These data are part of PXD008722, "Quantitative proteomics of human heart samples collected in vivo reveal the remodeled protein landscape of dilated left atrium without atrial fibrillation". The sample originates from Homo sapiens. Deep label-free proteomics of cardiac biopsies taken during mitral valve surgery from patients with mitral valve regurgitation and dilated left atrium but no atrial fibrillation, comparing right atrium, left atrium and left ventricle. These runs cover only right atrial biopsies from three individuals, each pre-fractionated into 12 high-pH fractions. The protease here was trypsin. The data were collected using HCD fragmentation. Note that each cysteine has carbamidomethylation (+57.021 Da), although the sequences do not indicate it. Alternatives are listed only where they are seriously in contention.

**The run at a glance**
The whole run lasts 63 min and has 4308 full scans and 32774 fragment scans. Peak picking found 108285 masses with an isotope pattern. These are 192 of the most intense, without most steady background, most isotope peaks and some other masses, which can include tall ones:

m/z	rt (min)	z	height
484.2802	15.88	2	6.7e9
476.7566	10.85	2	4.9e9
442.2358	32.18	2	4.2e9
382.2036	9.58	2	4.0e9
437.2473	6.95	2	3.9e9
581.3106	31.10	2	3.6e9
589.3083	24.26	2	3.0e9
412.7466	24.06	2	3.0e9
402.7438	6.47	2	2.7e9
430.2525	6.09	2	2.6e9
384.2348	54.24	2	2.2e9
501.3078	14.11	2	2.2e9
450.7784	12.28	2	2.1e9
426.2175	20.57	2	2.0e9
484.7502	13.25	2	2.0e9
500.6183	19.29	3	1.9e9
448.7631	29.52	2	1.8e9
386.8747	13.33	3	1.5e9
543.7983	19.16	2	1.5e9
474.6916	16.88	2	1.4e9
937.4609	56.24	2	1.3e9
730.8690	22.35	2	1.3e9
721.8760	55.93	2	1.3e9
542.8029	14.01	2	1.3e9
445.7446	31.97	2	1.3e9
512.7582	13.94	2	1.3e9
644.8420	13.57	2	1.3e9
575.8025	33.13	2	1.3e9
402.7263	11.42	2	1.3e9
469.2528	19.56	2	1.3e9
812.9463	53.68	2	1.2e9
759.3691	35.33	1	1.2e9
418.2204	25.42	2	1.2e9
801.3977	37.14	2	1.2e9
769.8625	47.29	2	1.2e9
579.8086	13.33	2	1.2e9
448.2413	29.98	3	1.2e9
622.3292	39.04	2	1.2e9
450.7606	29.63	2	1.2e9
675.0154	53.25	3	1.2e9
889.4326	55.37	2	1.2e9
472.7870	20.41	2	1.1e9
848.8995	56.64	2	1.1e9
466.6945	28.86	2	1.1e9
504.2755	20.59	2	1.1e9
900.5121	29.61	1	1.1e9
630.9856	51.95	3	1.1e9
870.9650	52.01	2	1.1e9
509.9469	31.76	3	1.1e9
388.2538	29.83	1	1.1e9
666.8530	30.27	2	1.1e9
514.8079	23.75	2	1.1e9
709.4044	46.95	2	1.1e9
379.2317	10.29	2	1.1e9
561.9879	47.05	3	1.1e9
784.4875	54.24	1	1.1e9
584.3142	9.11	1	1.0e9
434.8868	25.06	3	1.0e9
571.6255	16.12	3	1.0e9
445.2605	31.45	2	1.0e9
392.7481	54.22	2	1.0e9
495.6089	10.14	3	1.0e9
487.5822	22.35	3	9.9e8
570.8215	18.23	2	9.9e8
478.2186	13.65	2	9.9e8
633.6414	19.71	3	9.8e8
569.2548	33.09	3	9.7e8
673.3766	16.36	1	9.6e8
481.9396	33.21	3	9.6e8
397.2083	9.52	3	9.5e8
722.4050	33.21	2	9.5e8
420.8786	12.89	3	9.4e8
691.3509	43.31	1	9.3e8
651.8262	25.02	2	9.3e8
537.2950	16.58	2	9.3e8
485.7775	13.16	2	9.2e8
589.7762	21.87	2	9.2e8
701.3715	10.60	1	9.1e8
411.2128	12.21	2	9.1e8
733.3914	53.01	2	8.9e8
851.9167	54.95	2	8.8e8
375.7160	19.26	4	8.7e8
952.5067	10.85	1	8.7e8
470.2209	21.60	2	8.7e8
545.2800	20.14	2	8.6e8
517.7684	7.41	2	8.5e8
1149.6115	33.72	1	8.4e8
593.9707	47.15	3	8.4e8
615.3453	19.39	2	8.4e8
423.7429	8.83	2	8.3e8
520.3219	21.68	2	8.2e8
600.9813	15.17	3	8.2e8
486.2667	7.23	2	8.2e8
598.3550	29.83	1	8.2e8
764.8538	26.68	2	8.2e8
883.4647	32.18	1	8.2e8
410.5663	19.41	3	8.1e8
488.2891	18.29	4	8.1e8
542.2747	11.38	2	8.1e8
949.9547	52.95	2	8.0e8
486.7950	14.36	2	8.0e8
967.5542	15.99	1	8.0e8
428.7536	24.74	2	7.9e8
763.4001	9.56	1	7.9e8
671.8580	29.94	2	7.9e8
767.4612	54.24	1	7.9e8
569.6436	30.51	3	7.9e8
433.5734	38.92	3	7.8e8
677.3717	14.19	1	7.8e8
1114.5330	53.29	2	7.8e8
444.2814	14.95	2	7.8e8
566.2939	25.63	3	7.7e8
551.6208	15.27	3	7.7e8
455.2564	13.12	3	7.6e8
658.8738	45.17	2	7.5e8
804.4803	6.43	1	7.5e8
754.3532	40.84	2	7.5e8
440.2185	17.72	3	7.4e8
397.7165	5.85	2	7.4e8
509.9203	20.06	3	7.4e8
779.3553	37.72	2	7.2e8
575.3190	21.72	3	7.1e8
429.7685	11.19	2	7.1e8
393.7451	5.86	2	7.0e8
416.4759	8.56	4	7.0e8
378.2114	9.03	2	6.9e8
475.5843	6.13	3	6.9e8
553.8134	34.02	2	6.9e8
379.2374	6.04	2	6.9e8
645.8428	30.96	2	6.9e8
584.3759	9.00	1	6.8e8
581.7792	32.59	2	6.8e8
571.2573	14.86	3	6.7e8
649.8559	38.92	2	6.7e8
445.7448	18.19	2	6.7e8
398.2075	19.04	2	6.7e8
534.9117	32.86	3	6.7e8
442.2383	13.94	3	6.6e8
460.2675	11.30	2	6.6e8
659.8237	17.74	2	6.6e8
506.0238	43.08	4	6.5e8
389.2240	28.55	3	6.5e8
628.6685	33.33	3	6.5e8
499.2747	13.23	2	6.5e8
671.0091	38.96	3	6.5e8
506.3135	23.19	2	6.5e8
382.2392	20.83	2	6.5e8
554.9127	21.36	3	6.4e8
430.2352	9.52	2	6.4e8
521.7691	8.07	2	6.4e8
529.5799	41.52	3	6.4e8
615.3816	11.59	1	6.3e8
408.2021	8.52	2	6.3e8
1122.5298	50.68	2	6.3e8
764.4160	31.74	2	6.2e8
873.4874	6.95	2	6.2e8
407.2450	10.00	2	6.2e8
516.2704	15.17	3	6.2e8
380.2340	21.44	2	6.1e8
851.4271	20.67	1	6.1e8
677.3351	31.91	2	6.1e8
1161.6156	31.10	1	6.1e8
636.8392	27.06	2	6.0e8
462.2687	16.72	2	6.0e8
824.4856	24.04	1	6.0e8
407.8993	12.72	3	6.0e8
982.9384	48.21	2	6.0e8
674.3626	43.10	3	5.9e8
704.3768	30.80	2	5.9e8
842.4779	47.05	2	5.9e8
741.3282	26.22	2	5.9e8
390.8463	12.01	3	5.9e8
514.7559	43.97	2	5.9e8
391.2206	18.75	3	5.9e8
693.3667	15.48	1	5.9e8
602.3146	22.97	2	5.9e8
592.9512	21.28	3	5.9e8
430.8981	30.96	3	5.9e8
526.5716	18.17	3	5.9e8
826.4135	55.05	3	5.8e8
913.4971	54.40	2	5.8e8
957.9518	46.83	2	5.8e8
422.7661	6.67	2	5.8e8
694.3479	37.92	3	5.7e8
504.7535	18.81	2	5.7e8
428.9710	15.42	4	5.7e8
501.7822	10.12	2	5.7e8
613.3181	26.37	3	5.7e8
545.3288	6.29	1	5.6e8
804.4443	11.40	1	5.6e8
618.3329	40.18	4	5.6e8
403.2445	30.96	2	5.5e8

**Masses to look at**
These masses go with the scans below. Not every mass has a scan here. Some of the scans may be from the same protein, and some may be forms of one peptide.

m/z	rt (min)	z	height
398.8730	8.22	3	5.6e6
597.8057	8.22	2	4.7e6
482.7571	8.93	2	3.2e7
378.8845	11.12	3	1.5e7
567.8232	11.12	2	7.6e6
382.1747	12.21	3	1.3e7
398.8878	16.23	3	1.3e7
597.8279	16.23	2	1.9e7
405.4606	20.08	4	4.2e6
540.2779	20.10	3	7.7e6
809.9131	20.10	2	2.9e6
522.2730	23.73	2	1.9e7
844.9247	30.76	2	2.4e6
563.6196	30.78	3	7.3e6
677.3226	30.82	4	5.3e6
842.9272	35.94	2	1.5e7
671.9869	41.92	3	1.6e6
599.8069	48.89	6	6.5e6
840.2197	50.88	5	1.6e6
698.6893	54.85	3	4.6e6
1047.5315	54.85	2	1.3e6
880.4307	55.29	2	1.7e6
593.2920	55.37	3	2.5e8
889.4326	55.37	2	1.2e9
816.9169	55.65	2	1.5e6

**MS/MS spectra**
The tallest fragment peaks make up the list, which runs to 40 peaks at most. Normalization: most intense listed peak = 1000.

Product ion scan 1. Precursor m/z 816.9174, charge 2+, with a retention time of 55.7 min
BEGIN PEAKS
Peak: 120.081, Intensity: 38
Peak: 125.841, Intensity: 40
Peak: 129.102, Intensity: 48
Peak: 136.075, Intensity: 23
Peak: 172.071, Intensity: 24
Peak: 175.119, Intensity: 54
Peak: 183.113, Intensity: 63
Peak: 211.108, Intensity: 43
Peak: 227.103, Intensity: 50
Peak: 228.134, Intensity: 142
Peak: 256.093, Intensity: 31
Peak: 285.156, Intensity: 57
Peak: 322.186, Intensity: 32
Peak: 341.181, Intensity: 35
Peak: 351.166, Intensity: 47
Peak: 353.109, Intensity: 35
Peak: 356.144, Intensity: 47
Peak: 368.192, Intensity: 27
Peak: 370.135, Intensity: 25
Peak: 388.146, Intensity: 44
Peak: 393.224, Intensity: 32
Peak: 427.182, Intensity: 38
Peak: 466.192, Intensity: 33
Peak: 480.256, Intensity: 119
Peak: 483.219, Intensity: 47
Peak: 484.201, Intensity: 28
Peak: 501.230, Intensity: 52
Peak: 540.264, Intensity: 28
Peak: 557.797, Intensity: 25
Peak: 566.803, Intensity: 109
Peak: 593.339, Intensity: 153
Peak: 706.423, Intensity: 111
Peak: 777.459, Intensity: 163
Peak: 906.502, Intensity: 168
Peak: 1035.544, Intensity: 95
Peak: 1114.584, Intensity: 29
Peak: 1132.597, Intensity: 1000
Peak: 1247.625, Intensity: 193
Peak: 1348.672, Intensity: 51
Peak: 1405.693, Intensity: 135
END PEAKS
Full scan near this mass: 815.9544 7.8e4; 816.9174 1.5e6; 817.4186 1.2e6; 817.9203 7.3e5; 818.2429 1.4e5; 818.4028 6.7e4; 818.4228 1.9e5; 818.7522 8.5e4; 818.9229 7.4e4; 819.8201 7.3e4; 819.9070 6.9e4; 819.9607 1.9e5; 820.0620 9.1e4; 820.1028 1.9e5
Best hit: LNGTDPEEAILSAFR
Match probability: 99%
Protein: Myosin regulatory light chain 2, atrial isoform (MYL7, Q01449)
Fragment ions: y10 (1132.597), y11 (1247.625), y8 (906.502), y7 (777.459), y5 (593.339), b2 (228.134), y13 (1405.693), y4 (480.256), y6 (706.423), y10++ (566.803), y9 (1035.544), b3 (285.156), y1 (175.119), b5 (501.230), y12 (1348.672), int(PE) (227.103), int(PEE) (356.144), b5-H2O (483.219), int(NGTD) (388.146), b2-NH3 (211.108), Imm-F (120.081), int(PEEA) (427.182), y2 (322.186), y3 (393.224), y10-H2O (1114.584), b5-NH3 (484.201), int(PEEAI) (540.264), b4-H2O (368.192), y10-H2O++ (557.797), int(NG) (172.071)

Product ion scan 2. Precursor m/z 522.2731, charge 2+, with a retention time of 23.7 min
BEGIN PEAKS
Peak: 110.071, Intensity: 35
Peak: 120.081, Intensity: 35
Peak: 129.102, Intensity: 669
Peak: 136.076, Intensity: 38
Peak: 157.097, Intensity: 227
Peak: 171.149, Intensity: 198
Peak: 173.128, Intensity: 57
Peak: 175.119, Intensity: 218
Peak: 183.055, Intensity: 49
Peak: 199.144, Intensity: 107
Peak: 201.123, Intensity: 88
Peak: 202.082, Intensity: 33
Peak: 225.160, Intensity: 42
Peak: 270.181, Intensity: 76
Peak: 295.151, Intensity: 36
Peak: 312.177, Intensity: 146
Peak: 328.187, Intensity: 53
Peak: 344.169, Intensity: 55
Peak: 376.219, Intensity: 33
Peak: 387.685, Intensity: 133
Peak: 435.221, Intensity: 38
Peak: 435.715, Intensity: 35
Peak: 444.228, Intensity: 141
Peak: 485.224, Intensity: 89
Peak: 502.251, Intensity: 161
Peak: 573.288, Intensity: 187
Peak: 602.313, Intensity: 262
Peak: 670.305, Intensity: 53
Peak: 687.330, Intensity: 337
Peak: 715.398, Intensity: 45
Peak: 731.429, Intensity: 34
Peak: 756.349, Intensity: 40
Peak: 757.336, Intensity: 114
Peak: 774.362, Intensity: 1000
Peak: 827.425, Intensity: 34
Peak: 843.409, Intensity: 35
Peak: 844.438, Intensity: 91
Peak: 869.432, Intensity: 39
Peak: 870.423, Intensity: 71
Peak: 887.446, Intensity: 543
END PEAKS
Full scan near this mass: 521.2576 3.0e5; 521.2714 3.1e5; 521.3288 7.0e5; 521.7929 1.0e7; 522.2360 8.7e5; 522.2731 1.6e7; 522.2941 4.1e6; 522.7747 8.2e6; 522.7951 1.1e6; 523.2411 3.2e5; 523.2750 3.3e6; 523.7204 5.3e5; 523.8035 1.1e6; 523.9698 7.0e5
Best hit: GVLSNAW(kyn)HR
Match probability: 90%
Protein: Sulfite oxidase, mitochondrial (SUOX, P51687)
Fragment ions: y6 (774.362), a2 (129.102), y7 (887.446), y5 (687.330), b2 (157.097), y1 (175.119), y4 (573.288), y3 (502.251), y2 (312.177), y7++ (444.228), y6++ (387.685), y6-NH3 (757.336), y3-NH3 (485.224), int(LS) (201.123), b3 (270.181), y7-NH3 (870.423), int(LS-CO) (173.128), y5++ (344.169), y5-NH3 (670.305), y6-H2O (756.349), b8 (869.432), y2-NH3 (295.151), y7-NH3++ (435.715), Imm-H (110.071), int(SN) (202.082)

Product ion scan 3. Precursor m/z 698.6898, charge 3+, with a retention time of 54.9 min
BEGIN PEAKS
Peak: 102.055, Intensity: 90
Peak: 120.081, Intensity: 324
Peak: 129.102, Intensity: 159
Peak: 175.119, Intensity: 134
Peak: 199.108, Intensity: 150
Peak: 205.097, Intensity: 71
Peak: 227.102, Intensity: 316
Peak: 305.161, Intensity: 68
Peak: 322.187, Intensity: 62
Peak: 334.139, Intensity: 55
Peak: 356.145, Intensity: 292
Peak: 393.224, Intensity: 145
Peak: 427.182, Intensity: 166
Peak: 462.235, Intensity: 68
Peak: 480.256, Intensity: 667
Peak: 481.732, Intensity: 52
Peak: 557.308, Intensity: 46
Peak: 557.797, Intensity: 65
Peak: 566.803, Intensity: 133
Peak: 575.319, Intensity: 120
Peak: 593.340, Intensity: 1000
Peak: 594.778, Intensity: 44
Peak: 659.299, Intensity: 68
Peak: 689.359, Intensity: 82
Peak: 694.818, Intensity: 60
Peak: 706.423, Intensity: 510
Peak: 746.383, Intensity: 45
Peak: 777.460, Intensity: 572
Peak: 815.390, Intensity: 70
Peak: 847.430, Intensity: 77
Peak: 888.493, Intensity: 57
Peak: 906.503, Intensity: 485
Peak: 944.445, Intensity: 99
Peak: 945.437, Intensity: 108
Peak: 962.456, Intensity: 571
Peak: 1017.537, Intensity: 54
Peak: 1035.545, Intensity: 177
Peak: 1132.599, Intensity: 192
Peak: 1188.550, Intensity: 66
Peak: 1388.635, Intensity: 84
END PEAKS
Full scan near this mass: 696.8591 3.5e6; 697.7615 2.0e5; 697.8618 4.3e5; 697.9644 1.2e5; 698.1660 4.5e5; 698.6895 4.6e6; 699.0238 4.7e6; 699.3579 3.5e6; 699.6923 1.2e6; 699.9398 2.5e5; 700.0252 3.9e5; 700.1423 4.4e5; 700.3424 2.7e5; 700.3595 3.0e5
Relative to scan 1, this peptide measures about 461.23 Da heavier. The peaks in common include scan 1's y4, y5, y6, y7, y8, y9, y10 and y10++. Moved by the same mass: scan 1's b2 to 689.359 (b6 here), b3 to 746.383 (b7 here), b5 to 962.456 (b9 here).
Best hit: FGEKLNGTDPEEAILSAFR
Match probability: 99%
Protein: Myosin regulatory light chain 2, atrial isoform (MYL7, Q01449)
Fragment ions: y5 (593.340), y4 (480.256), y7 (777.460), b9 (962.456), y6 (706.423), y8 (906.503), Imm-F (120.081), int(PE) (227.102), int(PEE) (356.145), y10 (1132.599), y9 (1035.545), int(PEEA) (427.182), int(PE-CO) (199.108), y3 (393.224), y1 (175.119), y10++ (566.803), b5 (575.319), b9-NH3 (945.437), b9-H2O (944.445), Imm-E (102.055), b13 (1388.635), b6 (689.359), b8 (847.430), b2 (205.097), b4 (462.235), b12++ (659.299), y2-NH3 (305.161), b11 (1188.550), y10-H2O++ (557.797), y2 (322.187), b13++ (694.818), y8-H2O (888.493), b3 (334.139), y9-H2O (1017.537), b9++ (481.732), b5-H2O (557.308), b7 (746.383), b11++ (594.778)

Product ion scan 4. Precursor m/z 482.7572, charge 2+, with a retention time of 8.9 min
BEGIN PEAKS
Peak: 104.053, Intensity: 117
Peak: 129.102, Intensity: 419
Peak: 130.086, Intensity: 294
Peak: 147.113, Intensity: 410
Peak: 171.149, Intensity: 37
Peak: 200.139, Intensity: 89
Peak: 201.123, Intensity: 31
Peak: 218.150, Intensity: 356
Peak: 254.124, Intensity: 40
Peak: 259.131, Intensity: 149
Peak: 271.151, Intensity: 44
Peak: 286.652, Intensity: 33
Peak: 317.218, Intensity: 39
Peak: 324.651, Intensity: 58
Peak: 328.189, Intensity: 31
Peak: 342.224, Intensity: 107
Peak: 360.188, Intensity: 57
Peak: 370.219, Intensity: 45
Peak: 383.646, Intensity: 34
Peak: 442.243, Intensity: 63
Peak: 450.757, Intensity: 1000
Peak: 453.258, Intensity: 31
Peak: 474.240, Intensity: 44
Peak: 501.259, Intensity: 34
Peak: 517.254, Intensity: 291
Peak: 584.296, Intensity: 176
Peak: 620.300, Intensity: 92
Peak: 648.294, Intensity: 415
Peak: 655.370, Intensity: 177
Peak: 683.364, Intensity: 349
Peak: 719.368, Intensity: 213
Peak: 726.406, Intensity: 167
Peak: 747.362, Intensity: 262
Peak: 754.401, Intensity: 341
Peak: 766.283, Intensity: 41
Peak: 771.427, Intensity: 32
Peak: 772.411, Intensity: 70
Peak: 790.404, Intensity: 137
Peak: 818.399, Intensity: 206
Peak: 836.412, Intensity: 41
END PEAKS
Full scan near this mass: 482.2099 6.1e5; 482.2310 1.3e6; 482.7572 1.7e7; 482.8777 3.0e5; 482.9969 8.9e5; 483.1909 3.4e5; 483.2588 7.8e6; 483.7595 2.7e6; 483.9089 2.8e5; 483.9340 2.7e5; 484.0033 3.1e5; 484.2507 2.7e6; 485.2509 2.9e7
Best hit: NRVM(ox)MVAK
Match probability: 80%
Close rivals: NRVMM(ox)VAK, probability 20%
Too few site-determining ions to place the modification firmly.
Protein: Protein disulfide-isomerase A3 (PDIA3, P30101)
Fragment ions (best match): parent-CH4SO++ (450.757), y1-H2O (129.102), b5 (648.294), y1 (147.113), y2 (218.150), b6-CH4SO (683.364), b7-CH4SO (754.401), y1-NH3 (130.086), b4 (517.254), b6 (747.362), a6 (719.368), b7 (818.399), b5-CH4SO (584.296), b4++ (259.131), a7 (790.404), Imm-M (104.053), a3 (342.224), a5 (620.300), y2-H2O (200.139), b5++ (324.651), b3 (370.219), parent-NH3++ (474.240), b2 (271.151), b2-NH3 (254.124), y3 (317.218), b4-CH4SO (453.258), y2-NH3 (201.123)

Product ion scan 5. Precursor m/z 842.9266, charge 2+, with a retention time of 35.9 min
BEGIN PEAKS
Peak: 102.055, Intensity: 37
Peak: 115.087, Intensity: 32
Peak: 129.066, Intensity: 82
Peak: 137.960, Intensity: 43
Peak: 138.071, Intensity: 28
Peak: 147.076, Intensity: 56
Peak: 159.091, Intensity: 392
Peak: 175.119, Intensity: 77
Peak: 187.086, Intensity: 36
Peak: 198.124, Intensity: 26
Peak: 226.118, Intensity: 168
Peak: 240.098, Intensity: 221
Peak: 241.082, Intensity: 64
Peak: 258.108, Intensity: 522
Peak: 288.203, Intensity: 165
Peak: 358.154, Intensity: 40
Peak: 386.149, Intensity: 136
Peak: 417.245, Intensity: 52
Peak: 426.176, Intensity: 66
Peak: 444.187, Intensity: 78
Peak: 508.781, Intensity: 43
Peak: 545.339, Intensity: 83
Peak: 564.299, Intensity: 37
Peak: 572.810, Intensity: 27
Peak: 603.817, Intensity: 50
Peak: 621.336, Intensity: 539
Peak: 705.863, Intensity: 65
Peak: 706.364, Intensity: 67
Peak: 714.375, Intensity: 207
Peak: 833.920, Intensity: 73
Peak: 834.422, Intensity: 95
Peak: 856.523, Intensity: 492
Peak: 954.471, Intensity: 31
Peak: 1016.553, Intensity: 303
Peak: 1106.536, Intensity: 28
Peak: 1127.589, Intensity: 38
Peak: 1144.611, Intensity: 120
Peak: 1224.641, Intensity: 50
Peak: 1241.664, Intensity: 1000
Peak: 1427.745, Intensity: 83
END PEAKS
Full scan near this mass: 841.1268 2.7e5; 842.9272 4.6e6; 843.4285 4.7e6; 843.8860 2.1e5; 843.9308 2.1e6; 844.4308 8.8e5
Best hit: EQWPQCPTIKEIR
Match probability: 99%
Protein: Cathepsin B (CTSB, P07858)
Fragment ions: y10 (1241.664), y10++ (621.336), b2 (258.108), y7 (856.523), Imm-W (159.091), y8 (1016.553), b2-H2O (240.098), y11++ (714.375), int(PQ) (226.118), y2 (288.203), int(PQC) (386.149), y9 (1144.611), parent-H2O++ 13C (834.422), y11 (1427.745), y4 (545.339), b3 (444.187), y1 (175.119), parent-H2O++ (833.920), y11-NH3++ 13C (706.364), b3-H2O (426.176), y11-NH3++ (705.863), b2-NH3 (241.082), y3 (417.245), y10-NH3 (1224.641), y8++ (508.781), y9-NH3 (1127.589), a1 (102.055), y9-NH3++ (564.299), y9++ (572.810), int(PQ-CO) (198.124)

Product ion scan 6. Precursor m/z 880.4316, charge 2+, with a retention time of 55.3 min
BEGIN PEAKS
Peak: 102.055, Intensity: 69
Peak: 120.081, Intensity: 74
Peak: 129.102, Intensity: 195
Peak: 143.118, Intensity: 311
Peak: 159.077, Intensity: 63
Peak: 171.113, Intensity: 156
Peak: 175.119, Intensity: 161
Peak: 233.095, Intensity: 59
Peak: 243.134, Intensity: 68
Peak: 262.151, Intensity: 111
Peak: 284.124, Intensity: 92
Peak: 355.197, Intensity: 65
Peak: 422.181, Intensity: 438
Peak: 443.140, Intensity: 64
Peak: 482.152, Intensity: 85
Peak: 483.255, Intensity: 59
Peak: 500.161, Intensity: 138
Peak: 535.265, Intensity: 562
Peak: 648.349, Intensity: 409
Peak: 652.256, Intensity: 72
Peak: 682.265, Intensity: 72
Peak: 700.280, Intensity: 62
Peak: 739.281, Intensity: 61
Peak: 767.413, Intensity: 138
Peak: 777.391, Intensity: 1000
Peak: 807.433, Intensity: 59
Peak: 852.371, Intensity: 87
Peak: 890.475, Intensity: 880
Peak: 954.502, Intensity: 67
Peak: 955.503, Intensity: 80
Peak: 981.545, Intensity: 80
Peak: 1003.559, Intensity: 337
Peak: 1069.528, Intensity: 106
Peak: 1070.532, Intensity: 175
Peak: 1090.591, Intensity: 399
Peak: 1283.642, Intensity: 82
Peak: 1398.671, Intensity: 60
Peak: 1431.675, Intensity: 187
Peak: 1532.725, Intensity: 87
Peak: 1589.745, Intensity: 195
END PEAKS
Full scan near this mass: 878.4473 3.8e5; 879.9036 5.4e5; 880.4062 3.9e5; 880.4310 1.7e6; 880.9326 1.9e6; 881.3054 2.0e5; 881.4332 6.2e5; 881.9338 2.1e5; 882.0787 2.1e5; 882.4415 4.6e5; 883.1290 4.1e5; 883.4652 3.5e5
Best hit: GLGTD(-h2o)EDSLIEIICSR
Match probability: 40%
Close rivals: GLGTDED(-h2o)SLIEIICSR, probability 40%; something unlisted, probability 20%
Too few site-determining ions to place the modification firmly.
Protein: Annexin A2 (ANXA2, P07355) (or a close relative)
Fragment ions (best match): y6 (777.391), y7 (890.475), y4 (535.265), y3 (422.181), y5 (648.349), y9 (1090.591), y8 (1003.559), a2 (143.118), y14 (1589.745), y12 (1431.675), y1 (175.119), b2 (171.113), y2 (262.151), y13 (1532.725), b9-H2O (852.371), b7-H2O (652.256), Imm-E (102.055), int(IE) (243.134), int(TD(-h2o)ED) (443.140), int(GT) (159.077)

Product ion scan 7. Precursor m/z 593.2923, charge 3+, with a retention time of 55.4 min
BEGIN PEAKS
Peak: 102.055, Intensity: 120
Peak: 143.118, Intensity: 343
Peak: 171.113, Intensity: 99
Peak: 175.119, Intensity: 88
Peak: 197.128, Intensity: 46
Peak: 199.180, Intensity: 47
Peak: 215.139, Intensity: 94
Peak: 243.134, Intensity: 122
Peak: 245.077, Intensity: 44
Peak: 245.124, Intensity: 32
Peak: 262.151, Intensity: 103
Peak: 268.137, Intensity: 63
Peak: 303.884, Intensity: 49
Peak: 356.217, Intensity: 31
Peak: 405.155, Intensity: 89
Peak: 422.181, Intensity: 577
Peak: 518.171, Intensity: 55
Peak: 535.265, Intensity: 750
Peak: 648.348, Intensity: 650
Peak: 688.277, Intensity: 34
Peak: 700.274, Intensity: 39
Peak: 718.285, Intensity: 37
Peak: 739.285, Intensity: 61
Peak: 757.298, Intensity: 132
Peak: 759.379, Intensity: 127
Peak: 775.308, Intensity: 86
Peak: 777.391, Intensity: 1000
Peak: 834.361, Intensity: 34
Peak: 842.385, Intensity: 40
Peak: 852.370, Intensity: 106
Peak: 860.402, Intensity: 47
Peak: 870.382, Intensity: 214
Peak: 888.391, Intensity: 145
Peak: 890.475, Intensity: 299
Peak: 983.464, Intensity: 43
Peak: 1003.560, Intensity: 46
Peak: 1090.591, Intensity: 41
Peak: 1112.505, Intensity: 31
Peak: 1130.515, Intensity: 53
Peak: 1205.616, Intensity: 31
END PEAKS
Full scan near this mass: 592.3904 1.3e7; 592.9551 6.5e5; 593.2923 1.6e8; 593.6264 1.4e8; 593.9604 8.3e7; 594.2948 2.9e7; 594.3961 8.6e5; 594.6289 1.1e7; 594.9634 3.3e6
Best hit: GLGTDEDSLIEIICSR
Match probability: 99%
Protein: Annexin A2 (ANXA2, P07355) (or a close relative)
Fragment ions: y6 (777.391), y4 (535.265), y5 (648.348), y3 (422.181), a2 (143.118), y7 (890.475), b9-H2O (870.382), b9 (888.391), b8-H2O (757.298), y6-H2O (759.379), int(IE) (243.134), Imm-E (102.055), y2 (262.151), b2 (171.113), int(IE-CO) (215.139), y3-NH3 (405.155), y1 (175.119), b8 (775.308), y4++ (268.137), b11 (1130.515), a9 (860.402), y8 (1003.560), int(DE) (245.077), b10-H2O (983.464), y9 (1090.591), b7 (688.277), y2-NH3 (245.124), int(LIE) (356.217), y10 (1205.616), b11-H2O (1112.505)

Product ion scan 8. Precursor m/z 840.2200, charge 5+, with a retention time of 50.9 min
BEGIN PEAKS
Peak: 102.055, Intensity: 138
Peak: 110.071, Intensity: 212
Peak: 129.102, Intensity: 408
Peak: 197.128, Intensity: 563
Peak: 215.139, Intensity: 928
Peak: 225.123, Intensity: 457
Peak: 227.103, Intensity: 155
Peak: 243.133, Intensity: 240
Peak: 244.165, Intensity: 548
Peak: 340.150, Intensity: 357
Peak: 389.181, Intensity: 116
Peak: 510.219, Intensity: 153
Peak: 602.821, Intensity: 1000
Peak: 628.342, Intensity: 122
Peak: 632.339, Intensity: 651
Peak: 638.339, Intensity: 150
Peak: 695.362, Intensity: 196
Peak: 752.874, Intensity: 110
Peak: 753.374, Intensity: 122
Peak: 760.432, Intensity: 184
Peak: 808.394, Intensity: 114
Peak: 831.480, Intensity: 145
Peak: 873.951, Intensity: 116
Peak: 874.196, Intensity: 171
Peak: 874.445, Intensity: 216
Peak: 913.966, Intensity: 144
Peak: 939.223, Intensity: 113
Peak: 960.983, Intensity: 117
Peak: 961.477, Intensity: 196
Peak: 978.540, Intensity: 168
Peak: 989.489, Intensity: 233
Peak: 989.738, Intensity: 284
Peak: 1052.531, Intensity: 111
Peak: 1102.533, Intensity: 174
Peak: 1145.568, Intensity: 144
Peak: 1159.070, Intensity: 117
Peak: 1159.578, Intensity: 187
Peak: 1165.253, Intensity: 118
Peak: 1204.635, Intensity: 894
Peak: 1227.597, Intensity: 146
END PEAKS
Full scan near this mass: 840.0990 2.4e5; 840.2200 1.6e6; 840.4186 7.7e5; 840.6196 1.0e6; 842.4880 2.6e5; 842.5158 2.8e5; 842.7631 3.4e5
Best hit: ELDSTGTPTGKESIVQVHIEVLDENDNAPEFAKPYQPK selected as M+1
Match probability: 90%
Protein: Cadherin-5 (CDH5, P33151)
Fragment ions: y10++ (602.821), a2 (215.139), y10 (1204.635), y5 (632.339), y2 (244.165), b2-H2O (225.123), y1-H2O (129.102), b3-H2O (340.150), b2 (243.133), Imm-H (110.071), y12++ (695.362), y20++ 13C (1159.578), y6 (760.432), y19++ (1102.533), y8 (978.540), int(PE) (227.103), y11++ (638.339), y21++ (1227.597), a1 (102.055), y13++ 13C (753.374), y20++ (1159.070), int(PYQ) (389.181), b20-H2O++ (1052.531), y13++ (752.874)

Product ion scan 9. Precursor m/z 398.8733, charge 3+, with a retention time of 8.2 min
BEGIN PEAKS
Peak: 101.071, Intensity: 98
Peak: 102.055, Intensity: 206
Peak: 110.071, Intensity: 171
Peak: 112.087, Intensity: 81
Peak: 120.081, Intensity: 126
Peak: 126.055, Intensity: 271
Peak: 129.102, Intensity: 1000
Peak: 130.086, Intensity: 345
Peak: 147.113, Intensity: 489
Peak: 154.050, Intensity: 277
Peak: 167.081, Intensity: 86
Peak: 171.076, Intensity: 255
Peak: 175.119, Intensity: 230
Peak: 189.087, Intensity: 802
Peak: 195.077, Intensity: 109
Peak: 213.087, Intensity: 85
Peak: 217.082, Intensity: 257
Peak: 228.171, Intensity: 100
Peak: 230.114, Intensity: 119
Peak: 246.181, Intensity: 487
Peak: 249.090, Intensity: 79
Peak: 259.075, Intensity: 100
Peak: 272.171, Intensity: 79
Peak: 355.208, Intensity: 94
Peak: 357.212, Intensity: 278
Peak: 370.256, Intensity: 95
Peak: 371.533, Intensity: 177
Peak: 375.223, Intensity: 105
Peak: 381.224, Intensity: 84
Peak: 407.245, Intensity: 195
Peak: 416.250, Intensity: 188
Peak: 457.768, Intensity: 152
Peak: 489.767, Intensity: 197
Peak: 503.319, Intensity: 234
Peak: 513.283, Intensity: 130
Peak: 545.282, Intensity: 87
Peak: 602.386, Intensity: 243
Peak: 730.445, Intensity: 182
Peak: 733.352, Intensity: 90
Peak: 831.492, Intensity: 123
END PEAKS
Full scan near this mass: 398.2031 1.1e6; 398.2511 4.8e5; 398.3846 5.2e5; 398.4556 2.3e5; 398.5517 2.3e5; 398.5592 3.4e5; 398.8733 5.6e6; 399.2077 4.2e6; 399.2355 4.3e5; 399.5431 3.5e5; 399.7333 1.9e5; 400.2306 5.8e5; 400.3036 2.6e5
Best hit: SEM(ox)TQVKEVK
Match probability: 99%
Protein: Sulfite oxidase, mitochondrial (SUOX, P51687)
Fragment ions: y1-H2O (129.102), a2 (189.087), y1 (147.113), y2 (246.181), y1-NH3 (130.086), y3-H2O (357.212), b2 (217.082), y5 (602.386), y4 (503.319), Imm-E (102.055), y8++ (489.767), y7-H2O++ (407.245), y7++ (416.250), y6 (730.445), y8-CH4SO++ (457.768), y7 (831.492), int(TQ) (230.114), y3 (375.223), y2-H2O (228.171), Imm-Q (101.071), y9-H2O++ (545.282), int(M(ox)T) (249.090)

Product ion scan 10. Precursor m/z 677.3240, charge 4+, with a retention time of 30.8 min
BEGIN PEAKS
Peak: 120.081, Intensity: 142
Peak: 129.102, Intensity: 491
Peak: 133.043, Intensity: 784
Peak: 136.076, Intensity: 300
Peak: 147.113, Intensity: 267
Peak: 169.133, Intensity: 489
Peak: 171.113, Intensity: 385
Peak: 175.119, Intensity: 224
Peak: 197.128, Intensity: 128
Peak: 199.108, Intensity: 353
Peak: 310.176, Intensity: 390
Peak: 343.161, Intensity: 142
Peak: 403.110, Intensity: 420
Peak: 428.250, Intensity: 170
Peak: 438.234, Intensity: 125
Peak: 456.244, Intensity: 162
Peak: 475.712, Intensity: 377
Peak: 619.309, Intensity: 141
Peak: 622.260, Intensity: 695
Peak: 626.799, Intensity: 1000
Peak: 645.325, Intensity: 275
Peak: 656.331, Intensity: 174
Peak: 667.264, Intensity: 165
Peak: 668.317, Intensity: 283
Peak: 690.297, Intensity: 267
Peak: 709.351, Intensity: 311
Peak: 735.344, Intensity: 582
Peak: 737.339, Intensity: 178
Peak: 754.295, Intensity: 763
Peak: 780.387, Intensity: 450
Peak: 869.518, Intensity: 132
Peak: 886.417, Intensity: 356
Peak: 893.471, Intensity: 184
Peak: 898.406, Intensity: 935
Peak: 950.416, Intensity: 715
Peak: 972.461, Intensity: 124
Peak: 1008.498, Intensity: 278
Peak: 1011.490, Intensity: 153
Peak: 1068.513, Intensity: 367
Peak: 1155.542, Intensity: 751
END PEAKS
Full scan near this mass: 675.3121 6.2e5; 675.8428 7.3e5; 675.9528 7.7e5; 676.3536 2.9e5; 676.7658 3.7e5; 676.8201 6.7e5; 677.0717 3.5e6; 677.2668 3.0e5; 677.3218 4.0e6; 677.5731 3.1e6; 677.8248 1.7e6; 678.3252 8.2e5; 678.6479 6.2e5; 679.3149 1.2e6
Best hit: FSPAEVEQMFALTPM(ox)DLAGNIDYK selected as M+3
Match probability: 85%
Close rivals: something unlisted, probability 15%
Protein: Myosin regulatory light chain 2, atrial isoform (MYL7, Q01449)
Fragment ions: y11++ (626.799), y10 (1155.542), y1-H2O (129.102), y7 (780.387), y2 (310.176), y6 (709.351), Imm-Y (136.076), y12-H2O++ (668.317), y9 (1008.498), y1 (147.113), y8 (893.471), Imm-F (120.081), int(NID) (343.161), y8-H2O++ (438.234), y17++ (972.461)

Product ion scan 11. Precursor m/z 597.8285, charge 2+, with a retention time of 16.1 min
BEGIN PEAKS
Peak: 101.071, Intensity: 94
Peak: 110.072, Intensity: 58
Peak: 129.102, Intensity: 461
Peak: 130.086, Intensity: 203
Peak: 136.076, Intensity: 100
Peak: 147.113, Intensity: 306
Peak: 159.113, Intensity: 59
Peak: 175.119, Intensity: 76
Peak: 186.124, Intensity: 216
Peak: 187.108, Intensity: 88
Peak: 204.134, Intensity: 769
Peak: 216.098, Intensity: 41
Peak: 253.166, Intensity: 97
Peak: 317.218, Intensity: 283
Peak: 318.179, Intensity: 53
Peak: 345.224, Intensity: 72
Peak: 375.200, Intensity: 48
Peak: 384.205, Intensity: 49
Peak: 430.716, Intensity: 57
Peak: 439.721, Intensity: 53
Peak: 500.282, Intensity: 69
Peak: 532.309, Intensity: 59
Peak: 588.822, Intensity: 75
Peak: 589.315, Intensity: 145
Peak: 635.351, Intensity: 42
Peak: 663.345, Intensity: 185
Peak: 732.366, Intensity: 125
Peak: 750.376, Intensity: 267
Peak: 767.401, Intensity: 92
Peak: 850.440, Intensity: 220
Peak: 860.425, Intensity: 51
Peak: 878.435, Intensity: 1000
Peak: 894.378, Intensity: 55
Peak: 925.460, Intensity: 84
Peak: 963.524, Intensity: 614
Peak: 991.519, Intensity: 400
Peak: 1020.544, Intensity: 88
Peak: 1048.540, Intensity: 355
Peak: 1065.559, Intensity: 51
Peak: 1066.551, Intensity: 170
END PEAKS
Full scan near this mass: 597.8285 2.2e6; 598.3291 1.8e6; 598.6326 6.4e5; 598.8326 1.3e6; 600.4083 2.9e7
Best hit: LRETYSQLGK
Match probability: 99%
Protein: Myosin regulatory light chain 2, atrial isoform (MYL7, Q01449)
Fragment ions: b7 (878.435), y2 (204.134), a8 (963.524), y1-H2O (129.102), b8 (991.519), b9 (1048.540), y1 (147.113), y3 (317.218), b6 (750.376), a7 (850.440), y2-H2O (186.124), y1-NH3 (130.086), b5 (663.345), parent-NH3++ (589.315), b6-H2O (732.366), Imm-Y (136.076), b2-NH3 (253.166), Imm-Q (101.071), a9 (1020.544), y2-NH3 (187.108), y8 (925.460), parent-H2O++ (588.822), b4 (500.282), y5 (532.309), b7-H2O++ (430.716), b7++ (439.721), b7-H2O (860.425), a5 (635.351), int(SQ) (216.098)

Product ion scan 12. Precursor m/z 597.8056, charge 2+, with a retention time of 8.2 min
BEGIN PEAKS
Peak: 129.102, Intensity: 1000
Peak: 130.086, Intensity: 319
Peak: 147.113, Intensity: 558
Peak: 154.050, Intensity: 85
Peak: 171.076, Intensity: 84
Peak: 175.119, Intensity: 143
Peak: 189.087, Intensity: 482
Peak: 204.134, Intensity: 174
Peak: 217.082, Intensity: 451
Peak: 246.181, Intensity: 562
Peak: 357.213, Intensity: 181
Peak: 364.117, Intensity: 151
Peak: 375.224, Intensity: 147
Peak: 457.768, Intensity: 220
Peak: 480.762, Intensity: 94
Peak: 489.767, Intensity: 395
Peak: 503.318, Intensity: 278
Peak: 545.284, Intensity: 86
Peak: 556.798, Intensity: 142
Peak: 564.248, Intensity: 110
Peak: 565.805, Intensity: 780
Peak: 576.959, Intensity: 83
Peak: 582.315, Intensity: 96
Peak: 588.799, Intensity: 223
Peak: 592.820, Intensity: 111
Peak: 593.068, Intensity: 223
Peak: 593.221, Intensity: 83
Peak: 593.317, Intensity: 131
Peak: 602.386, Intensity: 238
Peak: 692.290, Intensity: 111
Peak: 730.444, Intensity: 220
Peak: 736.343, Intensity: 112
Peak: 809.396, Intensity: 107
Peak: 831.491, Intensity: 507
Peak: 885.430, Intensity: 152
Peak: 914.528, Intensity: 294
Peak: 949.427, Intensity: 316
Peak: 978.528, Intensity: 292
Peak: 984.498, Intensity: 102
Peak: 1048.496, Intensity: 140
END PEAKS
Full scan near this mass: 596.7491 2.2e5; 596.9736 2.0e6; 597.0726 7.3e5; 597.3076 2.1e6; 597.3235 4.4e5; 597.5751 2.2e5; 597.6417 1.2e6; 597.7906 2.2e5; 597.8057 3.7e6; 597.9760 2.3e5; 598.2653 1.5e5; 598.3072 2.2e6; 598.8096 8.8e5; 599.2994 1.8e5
Same neutral mass as scan 9, in a different charge state and at about the same time. Recurring here: scan 9's y1, y2, y3, y4, y5, y6, y7 and y8++.
Best hit: SEM(ox)TQVKEVK
Match probability: 99%
Protein: Sulfite oxidase, mitochondrial (SUOX, P51687)
Fragment ions: y1-H2O (129.102), parent-CH4SO++ (565.805), y2 (246.181), y1 (147.113), y7 (831.491), a2 (189.087), b2 (217.082), y8++ (489.767), y1-NH3 (130.086), b8 (949.427), y8-CH4SO (914.528), y8 (978.528), y4 (503.318), y5 (602.386), parent-H2O++ (588.799), y6 (730.444), y8-CH4SO++ (457.768), y3-H2O (357.213), b8-CH4SO (885.430), b3 (364.117), y3 (375.224), b9 (1048.496), b6 (692.290), b9-CH4SO (984.498), y8-H2O++ (480.762), y9-H2O++ (545.284), b5 (593.221)

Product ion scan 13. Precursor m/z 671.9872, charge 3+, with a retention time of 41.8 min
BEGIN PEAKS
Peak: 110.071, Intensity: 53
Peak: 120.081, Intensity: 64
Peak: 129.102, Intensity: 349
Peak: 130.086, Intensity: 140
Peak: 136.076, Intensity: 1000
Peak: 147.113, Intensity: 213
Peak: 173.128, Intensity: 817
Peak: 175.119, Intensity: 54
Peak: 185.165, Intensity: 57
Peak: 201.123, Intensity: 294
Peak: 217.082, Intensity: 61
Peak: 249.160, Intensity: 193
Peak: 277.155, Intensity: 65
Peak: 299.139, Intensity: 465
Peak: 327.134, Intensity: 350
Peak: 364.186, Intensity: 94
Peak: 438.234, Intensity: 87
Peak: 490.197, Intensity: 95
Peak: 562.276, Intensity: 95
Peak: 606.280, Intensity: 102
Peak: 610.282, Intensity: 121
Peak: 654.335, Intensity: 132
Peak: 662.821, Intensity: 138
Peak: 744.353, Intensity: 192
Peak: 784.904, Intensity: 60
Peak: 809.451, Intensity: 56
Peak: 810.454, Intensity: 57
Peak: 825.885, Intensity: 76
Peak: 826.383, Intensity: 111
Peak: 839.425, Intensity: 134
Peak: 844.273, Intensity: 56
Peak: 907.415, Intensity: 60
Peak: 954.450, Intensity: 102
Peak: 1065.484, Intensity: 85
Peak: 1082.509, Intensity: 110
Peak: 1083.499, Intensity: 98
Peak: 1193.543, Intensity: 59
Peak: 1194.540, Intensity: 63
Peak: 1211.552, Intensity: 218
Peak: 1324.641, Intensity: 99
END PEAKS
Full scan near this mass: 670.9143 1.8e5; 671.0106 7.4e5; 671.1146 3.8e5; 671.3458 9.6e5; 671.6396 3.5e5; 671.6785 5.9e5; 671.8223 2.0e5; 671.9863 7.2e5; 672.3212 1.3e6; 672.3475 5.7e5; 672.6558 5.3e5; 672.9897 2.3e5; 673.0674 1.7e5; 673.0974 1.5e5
Best hit: SLYYYIQ(deam)QDTKGDYQK
Match probability: 50%
Close rivals: SLYYYIQQ(deam)DTKGDYQK, probability 45%
Too few site-determining ions to place the modification firmly.
Protein: Annexin A2 (ANXA2, P07355) (or a close relative)
Fragment ions (best match): Imm-Y (136.076), a2 (173.128), int(YY-CO) (299.139), int(YY) (327.134), y1-H2O (129.102), b2 (201.123), y10 (1211.552), y1 (147.113), int(LY-CO) (249.160), y12++ (744.353), y1-NH3 (130.086), y11++ (662.821), y7 (839.425), y5 (610.282), y13++ 13C (826.383), y9 (1082.509), y10++ (606.280), y8 (954.450), y11 (1324.641), int(YYY) (490.197), b3 (364.186), y3 (438.234), y9-NH3 (1065.484), y13++ (825.885), int(LY) (277.155), y10-H2O 13C (1194.540), int(DT) (217.082), y14++ (907.415), y10-H2O (1193.543)

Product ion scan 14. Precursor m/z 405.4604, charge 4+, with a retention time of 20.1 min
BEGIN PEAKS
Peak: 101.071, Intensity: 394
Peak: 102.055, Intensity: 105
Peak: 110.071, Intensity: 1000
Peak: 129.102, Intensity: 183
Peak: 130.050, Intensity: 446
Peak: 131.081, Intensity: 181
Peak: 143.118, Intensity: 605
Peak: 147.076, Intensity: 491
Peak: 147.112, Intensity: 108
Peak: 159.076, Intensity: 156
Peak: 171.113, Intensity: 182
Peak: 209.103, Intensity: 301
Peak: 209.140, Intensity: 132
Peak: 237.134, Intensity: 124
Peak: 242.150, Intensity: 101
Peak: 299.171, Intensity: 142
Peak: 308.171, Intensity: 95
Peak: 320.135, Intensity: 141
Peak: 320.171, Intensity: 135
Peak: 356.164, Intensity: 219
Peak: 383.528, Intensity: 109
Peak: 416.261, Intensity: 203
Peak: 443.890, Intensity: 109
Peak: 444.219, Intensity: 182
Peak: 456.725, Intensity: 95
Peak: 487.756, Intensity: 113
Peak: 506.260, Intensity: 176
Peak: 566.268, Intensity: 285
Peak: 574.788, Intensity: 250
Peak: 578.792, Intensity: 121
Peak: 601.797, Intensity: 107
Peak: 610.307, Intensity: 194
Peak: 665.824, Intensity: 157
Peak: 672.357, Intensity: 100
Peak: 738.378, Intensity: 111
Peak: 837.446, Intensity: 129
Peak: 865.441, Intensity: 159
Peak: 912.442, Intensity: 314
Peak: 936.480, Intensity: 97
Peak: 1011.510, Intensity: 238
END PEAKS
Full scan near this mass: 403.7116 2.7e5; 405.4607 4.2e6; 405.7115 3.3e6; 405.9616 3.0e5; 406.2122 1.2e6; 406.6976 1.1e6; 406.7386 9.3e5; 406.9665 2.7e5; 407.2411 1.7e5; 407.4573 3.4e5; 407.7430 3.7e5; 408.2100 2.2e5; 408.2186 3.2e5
Best hit: TGLQAHVW(kyn)RPGAGHQ
Match probability: 85%
Close rivals: something unlisted, probability 15%
Protein: Synaptopodin 2-like protein (SYNPO2L, Q9H987)
Fragment ions: Imm-H (110.071), int(GL-CO) (143.118), y1 (147.076), y1-NH3 (130.050), Imm-Q (101.071), y8 (912.442), int(AH) (209.103), y6 (566.268), y10++ (574.788), y9 (1011.510), y11++ (610.307), int(GL) (171.113), a2 (131.081), y9++ (506.260), y12-NH3++ (665.824), b2 (159.076), int(GLQ) (299.171), int(HV-CO) (209.140), int(HV) (237.134), y10+++ (383.528), y11-NH3++ (601.797), int(LQ) (242.150), int(AHV) (308.171), y8++ (456.725)

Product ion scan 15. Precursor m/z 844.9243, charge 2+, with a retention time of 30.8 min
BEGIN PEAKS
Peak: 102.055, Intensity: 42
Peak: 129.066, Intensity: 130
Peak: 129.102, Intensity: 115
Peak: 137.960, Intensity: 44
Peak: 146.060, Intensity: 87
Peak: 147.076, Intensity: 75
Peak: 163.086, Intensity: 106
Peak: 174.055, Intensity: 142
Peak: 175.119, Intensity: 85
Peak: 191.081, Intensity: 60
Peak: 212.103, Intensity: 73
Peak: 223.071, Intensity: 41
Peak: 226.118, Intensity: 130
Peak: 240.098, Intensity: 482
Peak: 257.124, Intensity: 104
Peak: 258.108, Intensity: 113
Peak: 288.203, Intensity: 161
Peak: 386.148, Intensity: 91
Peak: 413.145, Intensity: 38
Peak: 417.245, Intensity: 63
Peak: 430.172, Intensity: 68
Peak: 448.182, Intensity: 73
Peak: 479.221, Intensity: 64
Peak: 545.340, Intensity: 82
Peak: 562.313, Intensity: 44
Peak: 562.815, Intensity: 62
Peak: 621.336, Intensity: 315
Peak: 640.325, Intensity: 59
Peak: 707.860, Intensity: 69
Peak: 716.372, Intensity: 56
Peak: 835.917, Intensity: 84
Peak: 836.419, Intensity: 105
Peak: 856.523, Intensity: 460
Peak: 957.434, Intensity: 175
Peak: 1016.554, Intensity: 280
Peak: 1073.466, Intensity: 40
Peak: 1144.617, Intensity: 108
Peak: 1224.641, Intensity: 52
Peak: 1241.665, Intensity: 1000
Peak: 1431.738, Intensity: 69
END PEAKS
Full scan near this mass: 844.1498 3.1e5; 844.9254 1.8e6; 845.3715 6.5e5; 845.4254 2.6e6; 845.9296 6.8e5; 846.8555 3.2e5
Against scan 5, this peptide measures about 4.00 Da heavier. Shared peaks include scan 5's y2, y3, y4, y7, y8, y9, y10 and y10++. Shifted by that mass, divided by the ion's charge: scan 5's b3 to 448.182, y11 to 1431.738, y11++ to 716.372.
Best hit: EQW(kyn)PQCPTIKEIR
Match probability: 90%
Protein: Cathepsin B (CTSB, P07858)
Fragment ions: y10 (1241.665), b2-H2O (240.098), y7 (856.523), y10++ (621.336), y8 (1016.554), y2 (288.203), int(PQ) (226.118), b2 (258.108), y9 (1144.617), parent-H2O++ 13C (836.419), int(PQC) (386.148), y1 (175.119), parent-H2O++ (835.917), y4 (545.340), b3 (448.182), y11-NH3++ (707.860), y11 (1431.738), b3-H2O (430.172), y3 (417.245), y11++ (716.372), y10-NH3 (1224.641), a1 (102.055)

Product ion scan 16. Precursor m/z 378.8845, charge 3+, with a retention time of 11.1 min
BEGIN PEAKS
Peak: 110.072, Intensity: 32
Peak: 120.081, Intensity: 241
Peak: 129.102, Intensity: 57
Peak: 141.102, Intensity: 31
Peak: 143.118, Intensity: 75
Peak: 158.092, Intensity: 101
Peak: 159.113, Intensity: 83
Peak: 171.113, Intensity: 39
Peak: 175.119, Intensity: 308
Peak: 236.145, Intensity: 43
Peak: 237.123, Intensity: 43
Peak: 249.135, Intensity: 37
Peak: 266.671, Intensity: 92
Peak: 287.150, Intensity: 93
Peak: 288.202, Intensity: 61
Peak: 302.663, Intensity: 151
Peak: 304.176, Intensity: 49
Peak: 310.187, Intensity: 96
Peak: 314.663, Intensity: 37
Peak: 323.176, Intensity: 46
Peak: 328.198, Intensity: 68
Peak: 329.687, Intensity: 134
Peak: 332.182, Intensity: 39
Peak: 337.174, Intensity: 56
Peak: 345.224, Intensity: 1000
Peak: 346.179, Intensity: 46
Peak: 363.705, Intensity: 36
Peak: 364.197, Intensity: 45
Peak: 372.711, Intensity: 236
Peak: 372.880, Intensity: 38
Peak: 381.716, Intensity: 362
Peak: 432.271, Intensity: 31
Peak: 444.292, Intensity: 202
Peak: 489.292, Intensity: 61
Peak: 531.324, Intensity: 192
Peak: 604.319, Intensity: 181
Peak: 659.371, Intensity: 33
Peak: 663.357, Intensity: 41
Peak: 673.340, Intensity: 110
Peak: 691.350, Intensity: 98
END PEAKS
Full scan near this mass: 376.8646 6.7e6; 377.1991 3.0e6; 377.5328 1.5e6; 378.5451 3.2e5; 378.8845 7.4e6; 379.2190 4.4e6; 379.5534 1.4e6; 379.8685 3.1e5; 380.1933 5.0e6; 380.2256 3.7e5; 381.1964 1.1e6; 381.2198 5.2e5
Best hit: FRKGDSVGLR
Match probability: 99%
Protein: Tight junction protein 1 (TJP1, Q07157)
Fragment ions: y3 (345.224), y1 (175.119), Imm-F (120.081), y4 (444.292), y5 (531.324), b5 (604.319), b5++ (302.663), b6-H2O (673.340), y1-NH3 (158.092), b6 (691.350), b2-NH3 (287.150), int(GL-CO) (143.118), y3-NH3 (328.198), y2 (288.202), b4 (489.292), b6-H2O++ (337.174), b2 (304.176), b6++ (346.179), b4-H2O++ (236.145), a6 (663.357), int(GL) (171.113), parent-H2O+++ (372.880), b3 (432.271)

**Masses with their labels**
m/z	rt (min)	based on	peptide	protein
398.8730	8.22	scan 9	SEM(ox)TQVKEVK	SUOX
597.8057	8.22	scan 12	SEM(ox)TQVKEVK	SUOX
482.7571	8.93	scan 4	NRVM(ox)MVAK (site uncertain)	PDIA3
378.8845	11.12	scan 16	FRKGDSVGLR	TJP1
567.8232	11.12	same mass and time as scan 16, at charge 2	FRKGDSVGLR	TJP1
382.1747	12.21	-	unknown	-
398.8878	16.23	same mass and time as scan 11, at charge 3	LRETYSQLGK	MYL7
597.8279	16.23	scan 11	LRETYSQLGK	MYL7
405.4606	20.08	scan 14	TGLQAHVW(kyn)RPGAGHQ	SYNPO2L
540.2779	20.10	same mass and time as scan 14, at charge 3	TGLQAHVW(kyn)RPGAGHQ	SYNPO2L
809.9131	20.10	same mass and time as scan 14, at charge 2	TGLQAHVW(kyn)RPGAGHQ	SYNPO2L
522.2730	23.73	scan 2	GVLSNAW(kyn)HR	SUOX
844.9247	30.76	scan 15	EQW(kyn)PQCPTIKEIR	CTSB
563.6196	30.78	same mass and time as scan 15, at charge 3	EQW(kyn)PQCPTIKEIR	CTSB
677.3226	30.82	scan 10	FSPAEVEQMFALTPM(ox)DLAGNIDYK selected as M+3	MYL7
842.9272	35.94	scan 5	EQWPQCPTIKEIR	CTSB
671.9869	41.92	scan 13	SLYYYIQ(deam)QDTKGDYQK (site uncertain)	ANXA2 (or a close relative)
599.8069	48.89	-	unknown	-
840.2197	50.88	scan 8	ELDSTGTPTGKESIVQVHIEVLDENDNAPEFAKPYQPK selected as M+1	CDH5
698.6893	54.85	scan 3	FGEKLNGTDPEEAILSAFR	MYL7
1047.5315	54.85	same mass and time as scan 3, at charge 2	FGEKLNGTDPEEAILSAFR	MYL7
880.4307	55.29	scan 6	GLGTD(-h2o)EDSLIEIICSR (site uncertain)	ANXA2 (or a close relative)
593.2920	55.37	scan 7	GLGTDEDSLIEIICSR	ANXA2 (or a close relative)
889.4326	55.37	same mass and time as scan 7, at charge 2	GLGTDEDSLIEIICSR	ANXA2 (or a close relative)
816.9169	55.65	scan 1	LNGTDPEEAILSAFR	MYL7

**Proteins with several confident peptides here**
- Scans 1, 3, 10 and 11: 4 peptides of Myosin regulatory light chain 2, atrial isoform (MYL7, Q01449). These scans cover residues 57-66, 94-112 and 138-161 of its 175 residues.
- Scans 2, 9 and 12: 2 peptides of Sulfite oxidase, mitochondrial (SUOX, P51687). These scans cover residues 270-279 and 530-538 of its 545 residues.
- Scans 6, 7 and 13: 2 peptides of Annexin A2 (ANXA2, P07355). These scans cover residues 120-135 and 314-329 of its 339 residues. Each could also come from a close relative.